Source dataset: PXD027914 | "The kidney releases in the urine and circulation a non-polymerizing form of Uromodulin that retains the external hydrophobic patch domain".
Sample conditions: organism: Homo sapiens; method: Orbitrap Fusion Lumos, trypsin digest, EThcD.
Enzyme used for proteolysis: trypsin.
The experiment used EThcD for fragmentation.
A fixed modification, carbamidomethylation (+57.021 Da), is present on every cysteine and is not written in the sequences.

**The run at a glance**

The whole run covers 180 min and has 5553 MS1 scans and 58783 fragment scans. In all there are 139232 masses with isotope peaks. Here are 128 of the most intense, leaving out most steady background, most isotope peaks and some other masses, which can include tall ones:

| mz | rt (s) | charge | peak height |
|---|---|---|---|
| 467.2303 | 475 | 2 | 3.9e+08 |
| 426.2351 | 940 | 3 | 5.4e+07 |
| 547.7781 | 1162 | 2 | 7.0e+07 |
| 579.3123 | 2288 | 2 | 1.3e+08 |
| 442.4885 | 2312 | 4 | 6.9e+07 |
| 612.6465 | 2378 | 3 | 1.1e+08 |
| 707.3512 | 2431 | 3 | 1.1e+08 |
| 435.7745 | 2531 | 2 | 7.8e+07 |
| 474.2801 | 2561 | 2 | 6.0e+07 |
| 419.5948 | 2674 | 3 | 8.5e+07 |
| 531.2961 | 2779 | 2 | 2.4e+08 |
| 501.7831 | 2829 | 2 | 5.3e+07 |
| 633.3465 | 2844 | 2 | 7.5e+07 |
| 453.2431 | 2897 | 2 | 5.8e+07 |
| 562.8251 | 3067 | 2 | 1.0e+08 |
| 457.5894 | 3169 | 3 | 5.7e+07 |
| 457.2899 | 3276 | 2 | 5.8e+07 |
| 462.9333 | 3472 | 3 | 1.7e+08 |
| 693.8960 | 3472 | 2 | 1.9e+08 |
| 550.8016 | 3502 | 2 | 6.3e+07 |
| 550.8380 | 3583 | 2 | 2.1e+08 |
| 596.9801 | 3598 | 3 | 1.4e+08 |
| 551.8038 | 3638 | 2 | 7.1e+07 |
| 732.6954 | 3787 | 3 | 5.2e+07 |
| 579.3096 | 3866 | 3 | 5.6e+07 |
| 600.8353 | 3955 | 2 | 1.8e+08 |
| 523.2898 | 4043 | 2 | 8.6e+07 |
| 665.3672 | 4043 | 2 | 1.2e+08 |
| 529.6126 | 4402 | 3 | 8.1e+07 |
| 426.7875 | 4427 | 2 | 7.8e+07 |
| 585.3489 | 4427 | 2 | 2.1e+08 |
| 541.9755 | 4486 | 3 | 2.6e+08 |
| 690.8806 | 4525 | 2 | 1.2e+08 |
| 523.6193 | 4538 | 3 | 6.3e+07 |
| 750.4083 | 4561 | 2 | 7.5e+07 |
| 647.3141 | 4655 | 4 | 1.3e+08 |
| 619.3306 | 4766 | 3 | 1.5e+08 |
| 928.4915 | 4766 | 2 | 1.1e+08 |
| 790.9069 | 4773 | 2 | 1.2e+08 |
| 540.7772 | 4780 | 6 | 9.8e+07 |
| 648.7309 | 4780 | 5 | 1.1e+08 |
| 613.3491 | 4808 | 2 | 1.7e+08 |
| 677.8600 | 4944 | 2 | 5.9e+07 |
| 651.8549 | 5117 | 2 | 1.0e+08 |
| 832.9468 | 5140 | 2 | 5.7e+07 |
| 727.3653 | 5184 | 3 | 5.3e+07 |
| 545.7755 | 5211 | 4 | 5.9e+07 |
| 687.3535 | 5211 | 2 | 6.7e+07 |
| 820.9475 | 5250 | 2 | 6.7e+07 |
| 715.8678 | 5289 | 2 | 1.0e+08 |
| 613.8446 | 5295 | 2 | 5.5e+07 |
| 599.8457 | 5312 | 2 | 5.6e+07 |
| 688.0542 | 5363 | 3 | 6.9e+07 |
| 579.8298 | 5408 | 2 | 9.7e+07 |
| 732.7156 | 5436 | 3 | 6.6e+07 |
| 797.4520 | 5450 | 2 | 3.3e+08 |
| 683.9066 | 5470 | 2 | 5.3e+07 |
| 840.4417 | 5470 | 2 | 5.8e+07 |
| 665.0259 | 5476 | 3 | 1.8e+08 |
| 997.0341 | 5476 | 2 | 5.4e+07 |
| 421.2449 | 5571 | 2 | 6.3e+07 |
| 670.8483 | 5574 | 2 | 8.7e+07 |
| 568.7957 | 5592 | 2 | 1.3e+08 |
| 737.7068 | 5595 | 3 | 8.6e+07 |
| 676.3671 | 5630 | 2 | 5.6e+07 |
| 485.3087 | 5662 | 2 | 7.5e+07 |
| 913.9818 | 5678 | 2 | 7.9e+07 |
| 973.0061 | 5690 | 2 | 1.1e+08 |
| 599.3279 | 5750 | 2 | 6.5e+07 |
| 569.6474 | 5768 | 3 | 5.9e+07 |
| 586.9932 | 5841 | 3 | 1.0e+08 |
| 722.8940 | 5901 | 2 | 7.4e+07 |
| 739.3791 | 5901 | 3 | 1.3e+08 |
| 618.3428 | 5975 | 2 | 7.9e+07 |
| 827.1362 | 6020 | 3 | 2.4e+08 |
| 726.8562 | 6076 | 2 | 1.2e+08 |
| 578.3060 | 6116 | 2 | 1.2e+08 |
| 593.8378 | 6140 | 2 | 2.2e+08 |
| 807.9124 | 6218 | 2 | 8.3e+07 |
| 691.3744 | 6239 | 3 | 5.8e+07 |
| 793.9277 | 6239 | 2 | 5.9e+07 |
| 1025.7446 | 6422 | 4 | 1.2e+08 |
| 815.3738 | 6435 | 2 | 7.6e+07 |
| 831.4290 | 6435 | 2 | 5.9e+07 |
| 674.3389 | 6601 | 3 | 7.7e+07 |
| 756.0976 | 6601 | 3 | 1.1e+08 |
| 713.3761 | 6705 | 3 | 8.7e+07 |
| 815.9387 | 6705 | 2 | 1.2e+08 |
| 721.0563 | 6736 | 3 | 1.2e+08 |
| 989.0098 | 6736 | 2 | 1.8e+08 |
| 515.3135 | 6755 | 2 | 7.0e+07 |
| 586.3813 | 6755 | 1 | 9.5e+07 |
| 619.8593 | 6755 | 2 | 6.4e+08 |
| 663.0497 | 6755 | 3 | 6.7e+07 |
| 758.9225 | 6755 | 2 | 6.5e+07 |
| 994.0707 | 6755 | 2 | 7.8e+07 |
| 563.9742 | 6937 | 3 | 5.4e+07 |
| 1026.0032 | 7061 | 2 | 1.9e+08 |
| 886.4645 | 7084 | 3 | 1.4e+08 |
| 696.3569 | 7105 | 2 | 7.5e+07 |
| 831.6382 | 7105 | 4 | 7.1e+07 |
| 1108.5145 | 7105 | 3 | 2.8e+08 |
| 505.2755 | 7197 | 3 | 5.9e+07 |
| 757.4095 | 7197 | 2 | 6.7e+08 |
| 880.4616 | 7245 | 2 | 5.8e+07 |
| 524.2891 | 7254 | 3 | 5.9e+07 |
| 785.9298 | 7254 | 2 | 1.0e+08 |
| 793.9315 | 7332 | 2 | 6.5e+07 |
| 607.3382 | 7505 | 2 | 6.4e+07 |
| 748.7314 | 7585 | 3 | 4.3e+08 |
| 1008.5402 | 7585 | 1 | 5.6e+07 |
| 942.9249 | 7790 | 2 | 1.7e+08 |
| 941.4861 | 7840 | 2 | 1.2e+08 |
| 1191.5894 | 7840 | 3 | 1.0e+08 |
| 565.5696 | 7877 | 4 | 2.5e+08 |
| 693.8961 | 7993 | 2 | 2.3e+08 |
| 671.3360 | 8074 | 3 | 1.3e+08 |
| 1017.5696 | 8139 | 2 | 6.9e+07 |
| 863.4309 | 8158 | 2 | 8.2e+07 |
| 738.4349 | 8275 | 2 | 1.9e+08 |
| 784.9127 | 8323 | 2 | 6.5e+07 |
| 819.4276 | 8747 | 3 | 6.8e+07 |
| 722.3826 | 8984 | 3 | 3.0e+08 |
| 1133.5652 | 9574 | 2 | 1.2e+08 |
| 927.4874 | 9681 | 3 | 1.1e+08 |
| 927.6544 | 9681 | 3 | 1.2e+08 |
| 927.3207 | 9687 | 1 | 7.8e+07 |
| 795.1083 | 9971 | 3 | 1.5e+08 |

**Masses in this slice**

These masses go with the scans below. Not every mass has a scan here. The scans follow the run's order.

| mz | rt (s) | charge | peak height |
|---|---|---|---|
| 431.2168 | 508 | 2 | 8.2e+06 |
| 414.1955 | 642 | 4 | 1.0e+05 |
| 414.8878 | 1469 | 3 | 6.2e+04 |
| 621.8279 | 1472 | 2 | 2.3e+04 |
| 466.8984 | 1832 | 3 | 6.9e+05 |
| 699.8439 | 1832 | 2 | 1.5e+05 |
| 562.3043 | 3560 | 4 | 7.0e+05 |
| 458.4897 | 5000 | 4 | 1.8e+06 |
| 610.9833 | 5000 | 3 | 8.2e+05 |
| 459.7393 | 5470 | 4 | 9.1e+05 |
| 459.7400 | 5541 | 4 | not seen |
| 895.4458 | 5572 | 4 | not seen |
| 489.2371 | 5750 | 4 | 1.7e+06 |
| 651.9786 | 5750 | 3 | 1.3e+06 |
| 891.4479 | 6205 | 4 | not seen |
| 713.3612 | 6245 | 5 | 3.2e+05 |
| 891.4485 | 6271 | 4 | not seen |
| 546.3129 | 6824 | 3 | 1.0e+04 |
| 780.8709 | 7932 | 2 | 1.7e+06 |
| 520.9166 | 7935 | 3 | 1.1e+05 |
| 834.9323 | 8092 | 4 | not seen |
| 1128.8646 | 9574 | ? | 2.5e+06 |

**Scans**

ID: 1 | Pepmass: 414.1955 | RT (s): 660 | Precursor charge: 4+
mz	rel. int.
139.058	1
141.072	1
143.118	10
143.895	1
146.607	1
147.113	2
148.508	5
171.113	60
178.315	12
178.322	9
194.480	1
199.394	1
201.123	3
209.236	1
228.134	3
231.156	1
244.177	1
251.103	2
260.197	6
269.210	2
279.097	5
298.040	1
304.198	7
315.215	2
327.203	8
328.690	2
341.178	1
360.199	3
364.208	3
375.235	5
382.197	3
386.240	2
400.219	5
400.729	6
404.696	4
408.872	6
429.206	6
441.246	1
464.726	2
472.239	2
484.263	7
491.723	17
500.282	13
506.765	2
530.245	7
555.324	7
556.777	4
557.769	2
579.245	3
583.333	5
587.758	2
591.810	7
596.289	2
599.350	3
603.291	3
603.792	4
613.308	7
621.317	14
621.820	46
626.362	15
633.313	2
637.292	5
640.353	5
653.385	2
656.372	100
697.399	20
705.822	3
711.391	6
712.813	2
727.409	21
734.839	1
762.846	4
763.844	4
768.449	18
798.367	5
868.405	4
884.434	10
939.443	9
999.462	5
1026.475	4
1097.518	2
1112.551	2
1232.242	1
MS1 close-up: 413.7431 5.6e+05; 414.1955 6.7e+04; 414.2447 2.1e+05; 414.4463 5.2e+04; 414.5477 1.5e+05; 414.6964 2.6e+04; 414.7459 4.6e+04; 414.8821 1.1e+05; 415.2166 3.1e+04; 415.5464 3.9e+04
Best hit: GRECISHAMDVHGGK, 0.90
Identified fragments: y1+ = 147.113; c2+ = 231.156; c3+ = 360.199; z4+ = 382.197; c7++ = 429.206; c8++ = 464.726; c9++ = 530.245; b10++ = 579.245; c10++ = 587.758; z6+ = 596.289; c5+ = 633.313; c11++ = 637.292; c12++ = 705.822; z13++ = 712.813; c14++ = 762.846; z8+ = 798.367

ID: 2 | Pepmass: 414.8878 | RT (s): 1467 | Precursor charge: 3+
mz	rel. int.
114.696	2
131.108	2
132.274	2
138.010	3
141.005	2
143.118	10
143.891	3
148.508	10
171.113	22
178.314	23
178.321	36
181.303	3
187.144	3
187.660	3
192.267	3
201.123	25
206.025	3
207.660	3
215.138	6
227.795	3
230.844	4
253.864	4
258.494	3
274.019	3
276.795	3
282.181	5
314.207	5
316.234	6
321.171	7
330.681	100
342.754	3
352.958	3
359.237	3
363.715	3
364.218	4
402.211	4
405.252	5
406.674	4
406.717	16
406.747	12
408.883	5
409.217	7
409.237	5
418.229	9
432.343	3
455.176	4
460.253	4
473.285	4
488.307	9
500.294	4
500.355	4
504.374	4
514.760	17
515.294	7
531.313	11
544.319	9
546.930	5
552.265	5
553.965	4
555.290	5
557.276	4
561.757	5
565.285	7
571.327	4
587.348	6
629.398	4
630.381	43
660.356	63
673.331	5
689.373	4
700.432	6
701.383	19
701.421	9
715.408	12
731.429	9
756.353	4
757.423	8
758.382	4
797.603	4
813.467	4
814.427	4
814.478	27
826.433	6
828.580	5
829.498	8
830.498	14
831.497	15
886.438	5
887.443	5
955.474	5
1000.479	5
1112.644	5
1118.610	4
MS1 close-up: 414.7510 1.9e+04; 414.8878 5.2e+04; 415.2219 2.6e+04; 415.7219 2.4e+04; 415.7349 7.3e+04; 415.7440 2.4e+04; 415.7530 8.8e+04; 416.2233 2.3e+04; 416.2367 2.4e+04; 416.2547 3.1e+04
Best hit: LTGEHAPYNLK, 0.90
Identified fragments: a2+ = 187.144; b2+ = 215.138; precursor-H2O+++ = 408.883; precursor-H2O+++ 13C = 409.217; c4+ = 418.229; y9++ = 514.760; c5+ = 555.290; z10++ = 557.276; y10++ = 565.285; z6+ = 689.373; z7+ = 826.433; c8+ = 886.438; c8+ 13C = 887.443; z8+ = 955.474; c9+ = 1000.479

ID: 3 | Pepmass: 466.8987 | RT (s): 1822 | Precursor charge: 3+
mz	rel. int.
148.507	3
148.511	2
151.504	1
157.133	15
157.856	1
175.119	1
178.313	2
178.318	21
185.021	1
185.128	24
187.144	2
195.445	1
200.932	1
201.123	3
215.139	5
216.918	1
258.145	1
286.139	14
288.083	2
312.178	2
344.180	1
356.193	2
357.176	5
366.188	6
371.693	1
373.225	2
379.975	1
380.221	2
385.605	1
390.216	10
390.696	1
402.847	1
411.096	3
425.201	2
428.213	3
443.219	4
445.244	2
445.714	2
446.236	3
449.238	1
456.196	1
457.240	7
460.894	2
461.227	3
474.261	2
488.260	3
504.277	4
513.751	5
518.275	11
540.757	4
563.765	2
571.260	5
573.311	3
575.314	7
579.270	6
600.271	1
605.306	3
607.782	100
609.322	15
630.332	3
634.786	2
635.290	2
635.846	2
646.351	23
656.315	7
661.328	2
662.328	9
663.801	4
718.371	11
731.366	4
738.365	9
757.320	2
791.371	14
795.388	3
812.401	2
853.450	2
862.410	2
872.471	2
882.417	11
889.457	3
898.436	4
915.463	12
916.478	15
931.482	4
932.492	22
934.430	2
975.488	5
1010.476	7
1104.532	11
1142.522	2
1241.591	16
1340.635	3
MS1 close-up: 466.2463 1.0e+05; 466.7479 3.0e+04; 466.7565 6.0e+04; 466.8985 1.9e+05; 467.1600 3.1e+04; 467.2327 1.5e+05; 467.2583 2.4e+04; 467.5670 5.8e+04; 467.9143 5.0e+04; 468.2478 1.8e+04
Best hit: ALGMQSGEAIEHR, 0.99
Identified fragments: a2+ = 157.133; y1+ = 175.119; b2+ = 185.128; y2+ = 312.178; c4+ = 390.216; z3+ = 425.201; y12+++ = 443.219; precursor-H2O+++ = 460.894; precursor-NH3+++ = 461.227; y9++ = 513.751; c5+ = 518.275; z10++ = 571.260; y10++ = 579.270; c6+ = 605.306; y11++ = 607.782; z5+ = 609.322; z12++ = 656.315; c7+ = 662.328; z6+ = 738.365; b8-NH3+ = 757.320; c8+ = 791.371; z7+ = 795.388; c9+ = 862.410; z8+ = 882.417; y8+ = 898.436; c10+ = 975.488; z9+ = 1010.476; c11+ = 1104.532; z10+H+ = 1142.522; c12+ = 1241.591
Probably mixed in: DGIAATVER/2 at m/z 466.25, with b3+ = 286.139; b4+ = 357.176; b5+ = 428.213; y4+ = 504.277; y5+ = 575.314; y6+ = 646.351

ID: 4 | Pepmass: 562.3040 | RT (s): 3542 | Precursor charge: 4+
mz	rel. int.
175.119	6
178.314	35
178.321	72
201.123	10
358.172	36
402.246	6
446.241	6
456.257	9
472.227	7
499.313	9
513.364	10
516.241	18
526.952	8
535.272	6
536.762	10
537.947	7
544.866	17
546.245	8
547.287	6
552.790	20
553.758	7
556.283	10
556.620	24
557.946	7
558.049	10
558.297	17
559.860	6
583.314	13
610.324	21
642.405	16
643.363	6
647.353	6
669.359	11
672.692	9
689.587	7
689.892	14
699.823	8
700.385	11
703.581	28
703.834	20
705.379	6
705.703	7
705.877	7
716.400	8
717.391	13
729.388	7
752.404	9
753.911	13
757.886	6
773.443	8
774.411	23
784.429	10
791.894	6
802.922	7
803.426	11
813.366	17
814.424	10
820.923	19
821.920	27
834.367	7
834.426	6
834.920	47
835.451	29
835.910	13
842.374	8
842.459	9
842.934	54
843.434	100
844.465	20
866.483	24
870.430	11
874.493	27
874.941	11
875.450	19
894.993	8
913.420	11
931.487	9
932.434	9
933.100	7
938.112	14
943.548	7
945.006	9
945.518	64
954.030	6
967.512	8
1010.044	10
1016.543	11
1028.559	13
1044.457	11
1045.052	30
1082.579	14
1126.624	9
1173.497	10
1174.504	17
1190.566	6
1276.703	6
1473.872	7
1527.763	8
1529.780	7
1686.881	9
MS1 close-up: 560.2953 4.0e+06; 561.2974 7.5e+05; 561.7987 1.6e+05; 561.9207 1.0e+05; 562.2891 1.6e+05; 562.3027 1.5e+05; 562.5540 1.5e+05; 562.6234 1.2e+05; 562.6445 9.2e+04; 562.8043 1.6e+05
Best hit: NPETGKPELVHTLNGSGLAVGR, 0.99
Identified fragments: y1+ = 175.119; c3+ = 358.172; y4+ = 402.246; z5+ = 499.313; c5+ = 516.241; precursor-NH3++++ = 558.049; precursor-NH3++++ 13C = 558.297; z12++ = 583.314; c11++ = 610.324; z7+ = 643.363; z8+ = 700.385; y8+ = 716.400; c13++ = 717.391; z15++ = 753.911; c14++ = 774.411; c15++ = 802.922; c15++ 13C = 803.426; z9+ = 814.424; z17++ = 866.483; c8+ = 870.430; y17++ = 874.493; c17++ = 874.941; c17++ 13C = 875.450; z18++ = 894.993; c18++ = 931.487; y19-NH3++ = 945.006; z19++ = 945.518; z20++ = 1010.044; c20++ = 1016.543; z11+ = 1028.559; c21++ = 1045.052; c10+ = 1082.579

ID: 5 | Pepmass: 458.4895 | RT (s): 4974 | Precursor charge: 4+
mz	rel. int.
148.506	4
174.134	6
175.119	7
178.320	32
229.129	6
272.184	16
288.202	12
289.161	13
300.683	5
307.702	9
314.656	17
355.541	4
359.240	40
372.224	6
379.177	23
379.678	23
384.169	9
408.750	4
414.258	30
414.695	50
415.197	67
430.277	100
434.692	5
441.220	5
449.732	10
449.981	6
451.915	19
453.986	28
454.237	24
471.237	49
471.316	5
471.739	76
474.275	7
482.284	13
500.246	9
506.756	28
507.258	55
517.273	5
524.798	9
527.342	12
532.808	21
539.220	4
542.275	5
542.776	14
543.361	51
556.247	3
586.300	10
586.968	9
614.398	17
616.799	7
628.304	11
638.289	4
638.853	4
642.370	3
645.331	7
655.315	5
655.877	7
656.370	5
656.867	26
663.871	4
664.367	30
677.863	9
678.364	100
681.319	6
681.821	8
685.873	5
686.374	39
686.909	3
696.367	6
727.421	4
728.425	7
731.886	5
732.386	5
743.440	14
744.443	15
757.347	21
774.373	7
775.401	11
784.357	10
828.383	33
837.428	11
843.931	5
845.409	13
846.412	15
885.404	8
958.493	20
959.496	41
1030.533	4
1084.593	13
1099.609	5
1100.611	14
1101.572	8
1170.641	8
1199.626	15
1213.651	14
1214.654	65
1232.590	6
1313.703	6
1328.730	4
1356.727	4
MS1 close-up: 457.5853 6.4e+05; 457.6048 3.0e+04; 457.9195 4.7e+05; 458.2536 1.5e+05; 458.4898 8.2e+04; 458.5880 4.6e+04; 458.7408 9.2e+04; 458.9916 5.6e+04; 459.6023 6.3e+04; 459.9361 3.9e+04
Best hit: QHSADVETFISEAIKR, 0.98
Identified fragments: y1+ = 175.119; z5++ = 300.683; y9+++ = 355.541; b7++ = 384.169; y7++ = 408.750; b8++ = 434.692; c4+ = 441.220; precursor-H2O++++ = 453.986; precursor-NH3++++ = 454.237; z4+ = 471.316; z8++ = 474.275; y8++ = 482.284; z14+++ = 517.273; z9++ = 524.798; y9++ = 532.808; b5+ = 539.220; c5+ = 556.247; c11++ = 616.799; b6+ = 638.289; z11++ = 638.853; c6+ = 655.315; c12++ = 681.319; c12++ 13C = 681.821; z12++ = 696.367; z13++ = 731.886; z13++ 13C = 732.386; z14++ = 775.401; c7+ = 784.357; c15++ = 837.428; z15++ = 843.931; c8+ = 885.404; c11+ = 1232.590
Probably mixed in: RDDLQEAIAALR/3 at m/z 457.58, with y2+ = 288.202; y3+ = 359.240; y4+ = 430.277; b4+ = 500.246; y5+ = 543.361; y6+ = 614.398; b5+ = 628.304; y7+ = 743.440; b6+ = 757.347; b7+ = 828.383; y10+ = 1099.609

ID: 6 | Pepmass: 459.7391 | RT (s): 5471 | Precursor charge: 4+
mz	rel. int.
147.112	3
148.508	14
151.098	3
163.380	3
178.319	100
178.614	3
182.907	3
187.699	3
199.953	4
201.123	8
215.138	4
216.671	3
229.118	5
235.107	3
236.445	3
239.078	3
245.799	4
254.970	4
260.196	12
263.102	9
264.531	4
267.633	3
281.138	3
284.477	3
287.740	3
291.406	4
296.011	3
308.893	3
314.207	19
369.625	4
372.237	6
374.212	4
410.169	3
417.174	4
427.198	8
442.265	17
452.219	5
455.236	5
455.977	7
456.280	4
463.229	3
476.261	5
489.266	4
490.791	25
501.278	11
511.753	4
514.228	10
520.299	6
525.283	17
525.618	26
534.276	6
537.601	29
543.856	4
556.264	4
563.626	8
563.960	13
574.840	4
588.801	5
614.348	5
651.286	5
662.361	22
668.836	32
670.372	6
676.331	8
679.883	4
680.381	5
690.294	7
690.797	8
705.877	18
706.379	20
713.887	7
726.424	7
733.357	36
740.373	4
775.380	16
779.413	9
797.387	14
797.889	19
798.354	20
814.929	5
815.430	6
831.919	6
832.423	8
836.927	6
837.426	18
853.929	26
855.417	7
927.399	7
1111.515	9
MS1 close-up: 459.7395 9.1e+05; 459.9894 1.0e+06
Best hit: FDFSHFEAIKPEQIK, 0.50; alternatively FDFSHFEAIKPEQLK, 0.50
Leucine and isoleucine cannot be told apart here.
Identified fragments for the first candidate: y1+ = 147.112; a2+ = 235.107; y2+ = 260.196; b2+ = 263.102; z3+ = 372.237; b3+ = 410.169; c3+ = 427.198; internal-EAIK = 442.265; precursor-H2O++++ = 455.236; y12+++ = 476.261; z4+ = 501.278; c4+ = 514.228; z9++ = 520.299; y13+++ = 525.283; y13+++ 13C = 525.618; c9++ = 556.264; y14+++ = 563.626; y14+++ 13C = 563.960; y5+ = 614.348; c5+ = 651.286; z11++ = 662.361; c11++ = 668.836; y11++ = 670.372; z12++ = 705.877; z12++ 13C = 706.379; y12++ = 713.887; z6+ = 726.424; c12++ = 733.357; z13++ = 779.413; c13++ = 797.387; c13++ 13C = 797.889; c6+ = 798.354; z14++ = 836.927; c14++ = 853.929; c7+ = 927.399; c9+ = 1111.515

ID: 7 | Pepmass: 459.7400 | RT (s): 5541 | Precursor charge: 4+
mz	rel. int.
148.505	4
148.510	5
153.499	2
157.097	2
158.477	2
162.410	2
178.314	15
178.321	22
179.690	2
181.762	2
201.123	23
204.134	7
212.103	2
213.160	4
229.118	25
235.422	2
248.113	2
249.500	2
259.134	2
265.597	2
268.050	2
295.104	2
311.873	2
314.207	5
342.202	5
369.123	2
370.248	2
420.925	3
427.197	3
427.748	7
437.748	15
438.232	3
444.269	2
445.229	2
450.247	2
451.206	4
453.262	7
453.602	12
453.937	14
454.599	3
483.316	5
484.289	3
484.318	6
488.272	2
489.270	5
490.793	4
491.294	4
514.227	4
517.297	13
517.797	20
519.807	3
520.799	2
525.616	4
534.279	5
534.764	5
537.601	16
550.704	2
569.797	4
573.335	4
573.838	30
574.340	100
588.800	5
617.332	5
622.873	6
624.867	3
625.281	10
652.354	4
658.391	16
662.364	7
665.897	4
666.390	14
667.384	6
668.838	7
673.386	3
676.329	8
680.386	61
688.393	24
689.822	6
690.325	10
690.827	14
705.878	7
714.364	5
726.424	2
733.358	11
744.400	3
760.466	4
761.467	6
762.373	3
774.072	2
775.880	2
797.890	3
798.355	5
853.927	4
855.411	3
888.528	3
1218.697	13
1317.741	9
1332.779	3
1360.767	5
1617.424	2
Best hit: FDFSHFEAIKPEQIK, 0.45; alternatively FDFSHFEAIKPEQLK, 0.45
Leucine and isoleucine cannot be told apart here.
Identified fragments for the first candidate: c3+ = 427.197; c4+ = 514.227; y4+ = 517.297; z11++ = 662.364; c11++ = 668.838; z12++ = 705.878; z6+ = 726.424; c12++ = 733.358; c6+ = 798.355; c14++ = 853.927

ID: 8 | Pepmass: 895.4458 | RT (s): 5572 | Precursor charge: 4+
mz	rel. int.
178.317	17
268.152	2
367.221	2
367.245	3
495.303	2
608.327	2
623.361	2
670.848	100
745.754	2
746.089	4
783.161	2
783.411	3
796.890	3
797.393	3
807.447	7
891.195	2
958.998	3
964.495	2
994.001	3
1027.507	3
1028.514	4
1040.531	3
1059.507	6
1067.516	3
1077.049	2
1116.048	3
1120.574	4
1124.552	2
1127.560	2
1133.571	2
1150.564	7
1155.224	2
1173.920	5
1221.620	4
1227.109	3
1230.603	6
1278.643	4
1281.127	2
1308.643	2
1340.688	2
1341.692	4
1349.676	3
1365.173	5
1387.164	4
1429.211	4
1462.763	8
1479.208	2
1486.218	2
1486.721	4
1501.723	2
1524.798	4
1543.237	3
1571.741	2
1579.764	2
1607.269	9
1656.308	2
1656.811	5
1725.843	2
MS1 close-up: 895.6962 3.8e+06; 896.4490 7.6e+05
Best hit: VIHAGQSPDPTTGALM[+15.9949]PPIYANSTYLQDSPGVHK, 0.99
Identified fragments: z2+ = 268.152; z3+ = 367.221; c3+ = 367.245; c5+ = 495.303; z6+ = 608.327; c6+ = 623.361; b16++ = 796.890; b16++ 13C = 797.393; c8+ = 807.447; precursor-NH3++++ = 891.195; c19++ = 958.998; z9+ = 964.495; y18++ = 994.001; c20++ = 1040.531; z19++ = 1059.507; z20++ = 1116.048; c11+ = 1120.574; b22++ = 1124.552; z10+ = 1127.560; c33+++ = 1150.564; z33+++ = 1155.224; c12+ = 1221.620; c24++ = 1227.109; z23++ = 1230.603; c13+ = 1278.643; z24++ = 1281.127; c25++ = 1308.643; c14+ = 1349.676; c26++ = 1365.173; z26++ = 1387.164; c27++ = 1429.211; c15+ = 1462.763; z28++ = 1479.208; c28++ = 1486.721; z14+H+ = 1501.723; z29++ = 1543.237; z30++ = 1571.741; y30++ = 1579.764; c31++ = 1607.269; c32++ = 1656.811

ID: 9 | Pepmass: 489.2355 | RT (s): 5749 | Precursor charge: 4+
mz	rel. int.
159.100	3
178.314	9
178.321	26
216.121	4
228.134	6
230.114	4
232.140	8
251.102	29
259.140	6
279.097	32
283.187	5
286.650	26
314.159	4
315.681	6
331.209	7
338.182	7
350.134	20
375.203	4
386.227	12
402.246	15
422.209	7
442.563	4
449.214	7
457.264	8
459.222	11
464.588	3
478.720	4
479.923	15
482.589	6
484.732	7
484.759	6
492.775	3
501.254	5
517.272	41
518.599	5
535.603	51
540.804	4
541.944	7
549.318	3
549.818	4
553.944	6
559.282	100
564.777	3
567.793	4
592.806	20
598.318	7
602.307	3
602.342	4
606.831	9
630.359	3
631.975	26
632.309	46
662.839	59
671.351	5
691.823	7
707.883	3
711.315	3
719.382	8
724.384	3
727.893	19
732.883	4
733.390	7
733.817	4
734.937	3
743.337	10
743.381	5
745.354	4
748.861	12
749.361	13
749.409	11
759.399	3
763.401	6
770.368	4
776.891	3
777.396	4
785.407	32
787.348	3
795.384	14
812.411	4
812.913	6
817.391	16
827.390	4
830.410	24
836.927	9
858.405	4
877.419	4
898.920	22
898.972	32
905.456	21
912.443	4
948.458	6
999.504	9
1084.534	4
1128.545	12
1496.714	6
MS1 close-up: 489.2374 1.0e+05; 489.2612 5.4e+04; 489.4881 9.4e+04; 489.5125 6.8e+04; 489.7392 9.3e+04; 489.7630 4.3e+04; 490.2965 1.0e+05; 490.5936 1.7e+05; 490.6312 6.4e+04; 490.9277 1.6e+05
Best hit: DYAPWHVIEGVDPHYR, 0.99
Identified fragments: z1+ = 159.100; z3++ = 230.114; a2+ = 251.102; b2+ = 279.097; y4++ = 286.650; y2+ = 338.182; b3+ = 350.134; y7++ = 422.209; internal-VDPH = 449.214; z3+ = 459.222; z8++ = 478.720; precursor-H2O++++ = 484.732; y13+++ = 535.603; z14+++ = 553.944; y14+++ = 559.282; c9++ = 564.777; y10++ = 592.806; b12++ = 691.823; c13++ = 748.861; c13++ 13C = 749.361; z6+ = 770.368; c6+ = 787.348; c14++ = 817.391; z7+ = 827.390; z14++ = 830.410; c15++ = 898.920; c8+ = 999.504; c9+ = 1128.545; c13+ = 1496.714
Probably mixed in: KHAPCIIFIDEIDAVGR/4 at m/z 489.26, with y2+ = 232.140; y3+ = 331.209; y4+ = 402.246; y5+ = 517.272; y6+ = 630.359; y7+ = 759.399

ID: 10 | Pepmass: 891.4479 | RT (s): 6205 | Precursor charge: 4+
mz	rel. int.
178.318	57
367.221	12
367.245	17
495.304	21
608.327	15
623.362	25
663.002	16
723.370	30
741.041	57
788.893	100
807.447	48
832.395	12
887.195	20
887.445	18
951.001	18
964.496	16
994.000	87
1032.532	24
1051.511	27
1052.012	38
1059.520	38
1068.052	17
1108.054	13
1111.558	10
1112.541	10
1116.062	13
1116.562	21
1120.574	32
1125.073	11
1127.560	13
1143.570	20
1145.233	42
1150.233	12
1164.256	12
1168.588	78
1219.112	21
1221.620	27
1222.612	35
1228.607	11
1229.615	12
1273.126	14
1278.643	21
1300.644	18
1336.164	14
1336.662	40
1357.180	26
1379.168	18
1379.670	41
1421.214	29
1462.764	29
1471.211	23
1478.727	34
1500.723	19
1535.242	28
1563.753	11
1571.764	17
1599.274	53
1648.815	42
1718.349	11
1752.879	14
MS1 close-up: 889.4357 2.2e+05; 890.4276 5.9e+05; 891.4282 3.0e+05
Compared with scan 8, this peptide measures about 15.99 Da lighter. Recurring here: scan 8's c12+, c13+, c15+, y18++, z3+, z6+, z9+ and z10+. Moved by the same mass, divided by the ion's charge: that scan's b16++ to 788.893, b22++ to 1116.562, c19++ to 951.001, c20++ to 1032.532, c24++ to 1219.112.
Best hit: VIHAGQSPDPTTGALMPPIYANSTYLQDSPGVHK, 0.99
Identified fragments: z3+ = 367.221; c3+ = 367.245; c5+ = 495.304; z6+ = 608.327; c6+ = 623.362; y18+++ = 663.002; b15++ = 723.370; b16++ = 788.893; c8+ = 807.447; z15++ = 832.395; precursor-NH3++++ = 887.195; b9-H2O+ = 887.445; c19++ = 951.001; z9+ = 964.496; y18++ = 994.000; c20++ = 1032.532; z19++ = 1051.511; z19++ 13C = 1052.012; c21++ = 1068.052; z20++ = 1108.054; y20++ = 1116.062; b22++ = 1116.562; c11+ = 1120.574; c22++ = 1125.073; z10+ = 1127.560; y10+ = 1143.570; c33+++ = 1145.233; c23++ = 1168.588; c24++ = 1219.112; c12+ = 1221.620; z23++ = 1222.612; z11+ = 1228.607; z11+H+ = 1229.615; z24++ = 1273.126; c13+ = 1278.643; c25++ = 1300.644; c26++ = 1357.180; z26++ = 1379.168; z26++ 13C = 1379.670; c27++ = 1421.214; c15+ = 1462.764; z28++ = 1471.211; c28++ = 1478.727; z14+ = 1500.723; z29++ = 1535.242; z30++ = 1563.753; y30++ = 1571.764; c31++ = 1599.274; c32++ = 1648.815; b18-H2O+ = 1752.879

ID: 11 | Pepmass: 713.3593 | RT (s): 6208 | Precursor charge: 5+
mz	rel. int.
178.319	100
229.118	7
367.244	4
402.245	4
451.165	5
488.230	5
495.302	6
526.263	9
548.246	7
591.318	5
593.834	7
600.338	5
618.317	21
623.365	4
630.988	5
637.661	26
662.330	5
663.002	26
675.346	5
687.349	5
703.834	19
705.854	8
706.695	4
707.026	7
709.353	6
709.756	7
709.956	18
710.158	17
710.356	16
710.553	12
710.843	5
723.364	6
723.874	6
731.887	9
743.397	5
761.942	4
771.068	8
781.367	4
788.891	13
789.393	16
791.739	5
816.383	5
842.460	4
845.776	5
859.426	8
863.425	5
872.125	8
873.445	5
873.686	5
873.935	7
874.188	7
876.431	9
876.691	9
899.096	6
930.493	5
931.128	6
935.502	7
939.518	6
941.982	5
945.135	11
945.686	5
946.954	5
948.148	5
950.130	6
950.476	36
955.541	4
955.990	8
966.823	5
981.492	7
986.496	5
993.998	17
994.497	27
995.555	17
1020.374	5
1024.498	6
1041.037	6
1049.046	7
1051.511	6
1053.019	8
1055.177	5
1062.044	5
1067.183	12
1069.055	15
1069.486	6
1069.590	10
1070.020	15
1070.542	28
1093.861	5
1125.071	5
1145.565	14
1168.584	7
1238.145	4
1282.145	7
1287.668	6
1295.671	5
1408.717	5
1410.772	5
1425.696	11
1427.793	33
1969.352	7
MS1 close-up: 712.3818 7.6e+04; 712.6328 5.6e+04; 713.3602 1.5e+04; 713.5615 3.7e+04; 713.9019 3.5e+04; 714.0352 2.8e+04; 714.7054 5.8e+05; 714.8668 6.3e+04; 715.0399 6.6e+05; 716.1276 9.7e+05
Same neutral mass as scan 10, at another charge and at about the same time. The peaks in common include that scan's c3+, c5+, c6+, c22++, c23++, y18++, y18+++ and z19++.
Best hit: VIHAGQSPDPTTGALMPPIYANSTYLQDSPGVHK, 0.90
Identified fragments: c3+ = 367.244; c5+ = 495.302; c6+ = 623.365; y18+++ = 663.002; c14++ = 675.346; precursor-H2O^5 = 709.756; precursor-NH3^5 = 709.956; precursor-NH3^5 13C = 710.158; precursor-NH3^5 13C2 = 710.356; precursor-NH3^5 13C3 = 710.553; z7+ = 723.364; c15++ = 731.887; b16++ = 788.891; b16++ 13C = 789.393; y28+++ = 986.496; y18++ = 993.998; y18++ 13C = 994.497; z19++ = 1051.511; c22++ = 1125.071; c23++ = 1168.584

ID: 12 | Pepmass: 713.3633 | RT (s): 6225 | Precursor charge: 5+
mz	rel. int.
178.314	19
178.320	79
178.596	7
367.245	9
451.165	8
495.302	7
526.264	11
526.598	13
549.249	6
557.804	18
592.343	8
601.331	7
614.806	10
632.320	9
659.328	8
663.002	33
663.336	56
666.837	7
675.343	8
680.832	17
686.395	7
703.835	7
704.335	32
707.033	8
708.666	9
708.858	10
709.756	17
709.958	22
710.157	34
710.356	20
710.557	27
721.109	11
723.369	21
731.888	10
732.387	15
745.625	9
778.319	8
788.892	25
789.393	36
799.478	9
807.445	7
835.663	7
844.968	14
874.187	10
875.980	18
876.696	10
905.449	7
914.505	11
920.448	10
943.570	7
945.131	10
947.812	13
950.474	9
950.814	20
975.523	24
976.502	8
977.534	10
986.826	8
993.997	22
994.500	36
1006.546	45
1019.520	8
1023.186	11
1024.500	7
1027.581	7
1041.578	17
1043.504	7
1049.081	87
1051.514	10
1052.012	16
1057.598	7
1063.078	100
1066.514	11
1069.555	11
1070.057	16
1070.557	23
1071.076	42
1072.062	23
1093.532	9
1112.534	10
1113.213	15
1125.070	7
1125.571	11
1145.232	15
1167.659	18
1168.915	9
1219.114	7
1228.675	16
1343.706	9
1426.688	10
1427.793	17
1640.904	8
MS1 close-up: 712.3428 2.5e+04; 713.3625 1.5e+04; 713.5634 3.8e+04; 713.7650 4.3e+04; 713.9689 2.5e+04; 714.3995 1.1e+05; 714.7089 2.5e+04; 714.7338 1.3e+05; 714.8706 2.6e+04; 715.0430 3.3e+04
The same neutral mass as scan 10, at another charge and at about the same time. Shared peaks include scan 10's c5+, c8+, c22++, c24++, c33+++, y18++, y18+++ and z19++.
Best hit: VIHAGQSPDPTTGALMPPIYANSTYLQDSPGVHK, 0.90
Identified fragments: c3+ = 367.245; c5+ = 495.302; z11++ = 614.806; y18+++ = 663.002; y18+++ 13C = 663.336; b14++ = 666.837; c14++ = 675.343; precursor-H2O^5 = 709.756; precursor-NH3^5 = 709.958; precursor-NH3^5 13C = 710.157; precursor-NH3^5 13C2 = 710.356; precursor-NH3^5 13C3 = 710.557; c15++ = 731.888; c15++ 13C = 732.387; b16++ = 788.892; b16++ 13C = 789.393; c8+ = 807.445; b9+ = 905.449; y18++ = 993.997; y18++ 13C = 994.500; c10+ = 1019.520; z19++ = 1051.514; z19++ 13C = 1052.012; z31+++ = 1066.514; c22++ = 1125.070; y10-H2O+ = 1125.571; c33+++ = 1145.232; c24++ = 1219.114; y27-H2O++ = 1426.688

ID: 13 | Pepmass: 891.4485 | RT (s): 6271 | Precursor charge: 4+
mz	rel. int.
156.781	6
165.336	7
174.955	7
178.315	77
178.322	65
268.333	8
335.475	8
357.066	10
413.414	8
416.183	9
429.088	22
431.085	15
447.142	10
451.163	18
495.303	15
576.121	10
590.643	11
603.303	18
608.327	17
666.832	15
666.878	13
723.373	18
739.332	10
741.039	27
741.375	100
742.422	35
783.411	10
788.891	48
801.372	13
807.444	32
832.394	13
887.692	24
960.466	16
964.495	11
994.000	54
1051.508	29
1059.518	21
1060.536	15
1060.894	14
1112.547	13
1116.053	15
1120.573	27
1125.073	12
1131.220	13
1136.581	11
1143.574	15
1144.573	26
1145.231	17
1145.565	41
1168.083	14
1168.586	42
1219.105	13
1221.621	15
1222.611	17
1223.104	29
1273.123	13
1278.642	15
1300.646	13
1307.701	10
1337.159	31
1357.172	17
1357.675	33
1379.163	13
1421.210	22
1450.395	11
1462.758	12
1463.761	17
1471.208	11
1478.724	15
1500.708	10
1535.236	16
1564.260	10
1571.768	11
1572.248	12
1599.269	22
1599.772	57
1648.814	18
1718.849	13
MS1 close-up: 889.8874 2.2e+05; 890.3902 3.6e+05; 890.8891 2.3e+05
The same precursor as scan 10. The peaks in common include that scan's z14+, z15++, z19++, z23++, z24++, z26++, z28++ and z29++.
Best hit: VIHAGQSPDPTTGALMPPIYANSTYLQDSPGVHK, 0.99
Identified fragments: c5+ = 495.303; z6+ = 608.327; b14++ = 666.832; b15++ = 723.373; b16++ = 788.891; c8+ = 807.444; z15++ = 832.394; z9+ = 964.495; y18++ = 994.000; z19++ = 1051.508; y20++ = 1116.053; c11+ = 1120.573; c22++ = 1125.073; y10+ = 1143.574; c33+++ = 1145.231; c33+++ 13C = 1145.565; c23++ = 1168.586; c24++ = 1219.105; c12+ = 1221.621; z23++ = 1222.611; z23++ 13C = 1223.104; z24++ = 1273.123; c13+ = 1278.642; c25++ = 1300.646; c26++ = 1357.172; c26++ 13C = 1357.675; z26++ = 1379.163; c27++ = 1421.210; c15+ = 1462.758; c15+ 13C = 1463.761; z28++ = 1471.208; c28++ = 1478.724; z14+ = 1500.708; z29++ = 1535.236; y30++ = 1571.768; c31++ = 1599.269; c31++ 13C = 1599.772; c32++ = 1648.814

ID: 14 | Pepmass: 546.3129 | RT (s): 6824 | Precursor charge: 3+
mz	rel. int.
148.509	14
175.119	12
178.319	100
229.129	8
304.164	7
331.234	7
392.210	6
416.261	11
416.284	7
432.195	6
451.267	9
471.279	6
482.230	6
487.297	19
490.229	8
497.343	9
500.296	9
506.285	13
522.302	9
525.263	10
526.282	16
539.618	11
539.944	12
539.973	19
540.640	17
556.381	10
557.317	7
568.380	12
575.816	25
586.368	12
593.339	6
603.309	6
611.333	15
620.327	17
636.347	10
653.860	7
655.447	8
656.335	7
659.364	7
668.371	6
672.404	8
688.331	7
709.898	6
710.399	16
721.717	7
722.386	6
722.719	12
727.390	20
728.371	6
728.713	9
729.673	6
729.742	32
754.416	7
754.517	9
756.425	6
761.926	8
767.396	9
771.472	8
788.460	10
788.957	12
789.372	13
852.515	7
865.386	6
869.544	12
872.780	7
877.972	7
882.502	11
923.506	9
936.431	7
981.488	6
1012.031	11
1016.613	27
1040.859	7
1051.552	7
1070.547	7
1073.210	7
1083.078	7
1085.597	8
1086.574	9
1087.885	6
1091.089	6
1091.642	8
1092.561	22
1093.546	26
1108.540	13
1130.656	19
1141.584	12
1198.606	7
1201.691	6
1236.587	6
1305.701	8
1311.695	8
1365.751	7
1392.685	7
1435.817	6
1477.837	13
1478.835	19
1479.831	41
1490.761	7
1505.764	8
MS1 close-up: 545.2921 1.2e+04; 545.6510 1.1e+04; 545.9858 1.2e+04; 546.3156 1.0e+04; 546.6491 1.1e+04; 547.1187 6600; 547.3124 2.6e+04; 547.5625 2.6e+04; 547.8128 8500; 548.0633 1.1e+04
Best hit: LPVLGAGQEWVAIQR, 0.90
Identified fragments: y1+ = 175.119; y3+ = 416.261; z4+ = 471.279; y4+ = 487.297; c5+ = 497.343; c6+ = 568.380; y5+ = 586.368; z14++ = 754.416; z6+ = 756.425; c9+ = 882.502; b10+ = 1051.552; z9+ = 1070.547; y9+ = 1086.574; z10+ = 1141.584; z11+ = 1198.606; z12+ = 1311.695; c14+ = 1479.831

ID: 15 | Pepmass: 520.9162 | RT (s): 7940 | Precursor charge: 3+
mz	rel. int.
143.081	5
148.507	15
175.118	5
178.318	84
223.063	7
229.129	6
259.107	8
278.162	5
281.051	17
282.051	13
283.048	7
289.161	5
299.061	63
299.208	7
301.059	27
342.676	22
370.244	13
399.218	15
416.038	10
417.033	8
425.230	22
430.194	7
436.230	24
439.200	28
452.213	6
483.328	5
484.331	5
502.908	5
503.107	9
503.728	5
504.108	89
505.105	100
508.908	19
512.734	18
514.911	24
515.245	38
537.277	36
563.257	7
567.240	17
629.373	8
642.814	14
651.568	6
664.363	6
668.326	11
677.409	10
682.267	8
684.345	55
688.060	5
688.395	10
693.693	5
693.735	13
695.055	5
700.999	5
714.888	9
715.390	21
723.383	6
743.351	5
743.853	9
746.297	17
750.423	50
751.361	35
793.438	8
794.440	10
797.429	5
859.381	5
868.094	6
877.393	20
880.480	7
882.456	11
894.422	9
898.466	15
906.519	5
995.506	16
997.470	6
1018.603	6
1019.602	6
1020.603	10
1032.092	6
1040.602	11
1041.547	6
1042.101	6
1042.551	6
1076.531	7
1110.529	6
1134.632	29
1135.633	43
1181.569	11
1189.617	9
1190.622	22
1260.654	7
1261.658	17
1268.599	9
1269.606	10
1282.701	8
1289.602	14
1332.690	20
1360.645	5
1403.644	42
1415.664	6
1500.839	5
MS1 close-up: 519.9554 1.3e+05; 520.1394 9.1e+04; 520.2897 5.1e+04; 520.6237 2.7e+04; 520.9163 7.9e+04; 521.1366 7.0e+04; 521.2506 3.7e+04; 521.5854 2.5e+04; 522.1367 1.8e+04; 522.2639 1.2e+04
Best hit: EFSADDVLFTFNR, 0.99
Identified fragments: y1+ = 175.118; b2-H2O+ = 259.107; y2+ = 289.161; y5++ = 342.676; y6++ = 399.218; y3+ = 436.230; c4+ = 452.213; precursor-H2O+++ = 514.911; precursor-H2O+++ 13C = 515.245; y4+ = 537.277; c5+ = 567.240; y11++ = 642.814; z5+ = 668.326; c6+ = 682.267; y5+ = 684.345; b7-H2O+ = 746.297; y6+ = 797.429; b8-H2O+ = 859.381; b8+ = 877.393; z7+ = 880.480; c8+ = 894.422; z8+ = 995.506; z9+ = 1110.529; z10+ = 1181.569; z11+ = 1268.599; z11+H+ = 1269.606; c11+ = 1289.602; c12+ = 1403.644; z12+ = 1415.664

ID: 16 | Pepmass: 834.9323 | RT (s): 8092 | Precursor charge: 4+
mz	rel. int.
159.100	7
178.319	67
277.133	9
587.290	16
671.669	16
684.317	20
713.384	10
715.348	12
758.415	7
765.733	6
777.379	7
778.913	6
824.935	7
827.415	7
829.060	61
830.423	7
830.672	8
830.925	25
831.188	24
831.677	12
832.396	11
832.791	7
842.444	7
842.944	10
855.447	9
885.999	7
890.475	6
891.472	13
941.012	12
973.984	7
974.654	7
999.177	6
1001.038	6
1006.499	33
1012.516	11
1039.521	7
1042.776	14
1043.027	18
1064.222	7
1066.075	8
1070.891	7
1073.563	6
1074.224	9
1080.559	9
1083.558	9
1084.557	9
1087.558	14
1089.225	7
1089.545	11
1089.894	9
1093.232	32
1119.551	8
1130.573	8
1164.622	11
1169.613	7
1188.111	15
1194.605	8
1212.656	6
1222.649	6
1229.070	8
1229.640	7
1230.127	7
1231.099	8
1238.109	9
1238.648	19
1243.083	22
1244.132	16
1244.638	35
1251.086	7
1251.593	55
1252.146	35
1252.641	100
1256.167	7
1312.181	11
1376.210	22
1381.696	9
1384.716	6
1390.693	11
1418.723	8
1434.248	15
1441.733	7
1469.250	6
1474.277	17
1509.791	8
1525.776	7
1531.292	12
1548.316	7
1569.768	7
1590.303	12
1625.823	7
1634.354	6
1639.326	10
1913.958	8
Best hit: MQDQLAQQQGAIEVLQNQVNQLKQEGLER, 0.45; alternatively MQDQIAQQQGAIEVLQNQVNQLKQEGLER, 0.45
Leucine and isoleucine cannot be told apart here.
Identified fragments for the first candidate: z1+ = 159.100; c2+ = 277.133; z5+ = 587.290; z12++ = 713.384; z6+ = 715.348; precursor-H2O++++ = 830.423; precursor-NH3++++ = 830.672; precursor-NH3++++ 13C = 830.925; c7+ = 832.396; y14++ = 842.444; y14++ 13C = 842.944; y15-NH3++ = 890.475; c23++ = 1312.181; c24++ = 1376.210; c26++ = 1469.250; c27++ = 1525.776; z27++ = 1531.292; c28++ = 1590.303

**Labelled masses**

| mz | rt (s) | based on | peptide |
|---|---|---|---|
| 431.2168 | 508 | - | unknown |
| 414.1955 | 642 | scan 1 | GRECISHAMDVHGGK |
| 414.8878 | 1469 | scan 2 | LTGEHAPYNLK |
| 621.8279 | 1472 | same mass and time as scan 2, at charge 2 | LTGEHAPYNLK |
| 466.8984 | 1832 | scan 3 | ALGMQSGEAIEHR |
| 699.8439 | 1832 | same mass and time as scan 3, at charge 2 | ALGMQSGEAIEHR |
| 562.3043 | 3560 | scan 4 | NPETGKPELVHTLNGSGLAVGR |
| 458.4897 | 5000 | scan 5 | QHSADVETFISEAIKR |
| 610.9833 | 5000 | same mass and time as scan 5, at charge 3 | QHSADVETFISEAIKR |
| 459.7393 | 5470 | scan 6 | FDFSHFEAIKPEQIK (I or L uncertain) |
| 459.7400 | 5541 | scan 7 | FDFSHFEAIKPEQIK (I or L uncertain) |
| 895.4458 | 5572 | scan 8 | VIHAGQSPDPTTGALM[+15.9949]PPIYANSTYLQDSPGVHK |
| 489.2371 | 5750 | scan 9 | DYAPWHVIEGVDPHYR |
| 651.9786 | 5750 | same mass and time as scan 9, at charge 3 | DYAPWHVIEGVDPHYR |
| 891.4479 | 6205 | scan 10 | VIHAGQSPDPTTGALMPPIYANSTYLQDSPGVHK |
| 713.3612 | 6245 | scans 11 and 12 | VIHAGQSPDPTTGALMPPIYANSTYLQDSPGVHK |
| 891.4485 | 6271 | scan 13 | VIHAGQSPDPTTGALMPPIYANSTYLQDSPGVHK |
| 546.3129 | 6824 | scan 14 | LPVLGAGQEWVAIQR |
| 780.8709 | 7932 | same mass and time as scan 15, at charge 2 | EFSADDVLFTFNR |
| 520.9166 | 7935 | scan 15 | EFSADDVLFTFNR |
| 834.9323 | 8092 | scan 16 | MQDQLAQQQGAIEVLQNQVNQLKQEGLER (I or L uncertain) |
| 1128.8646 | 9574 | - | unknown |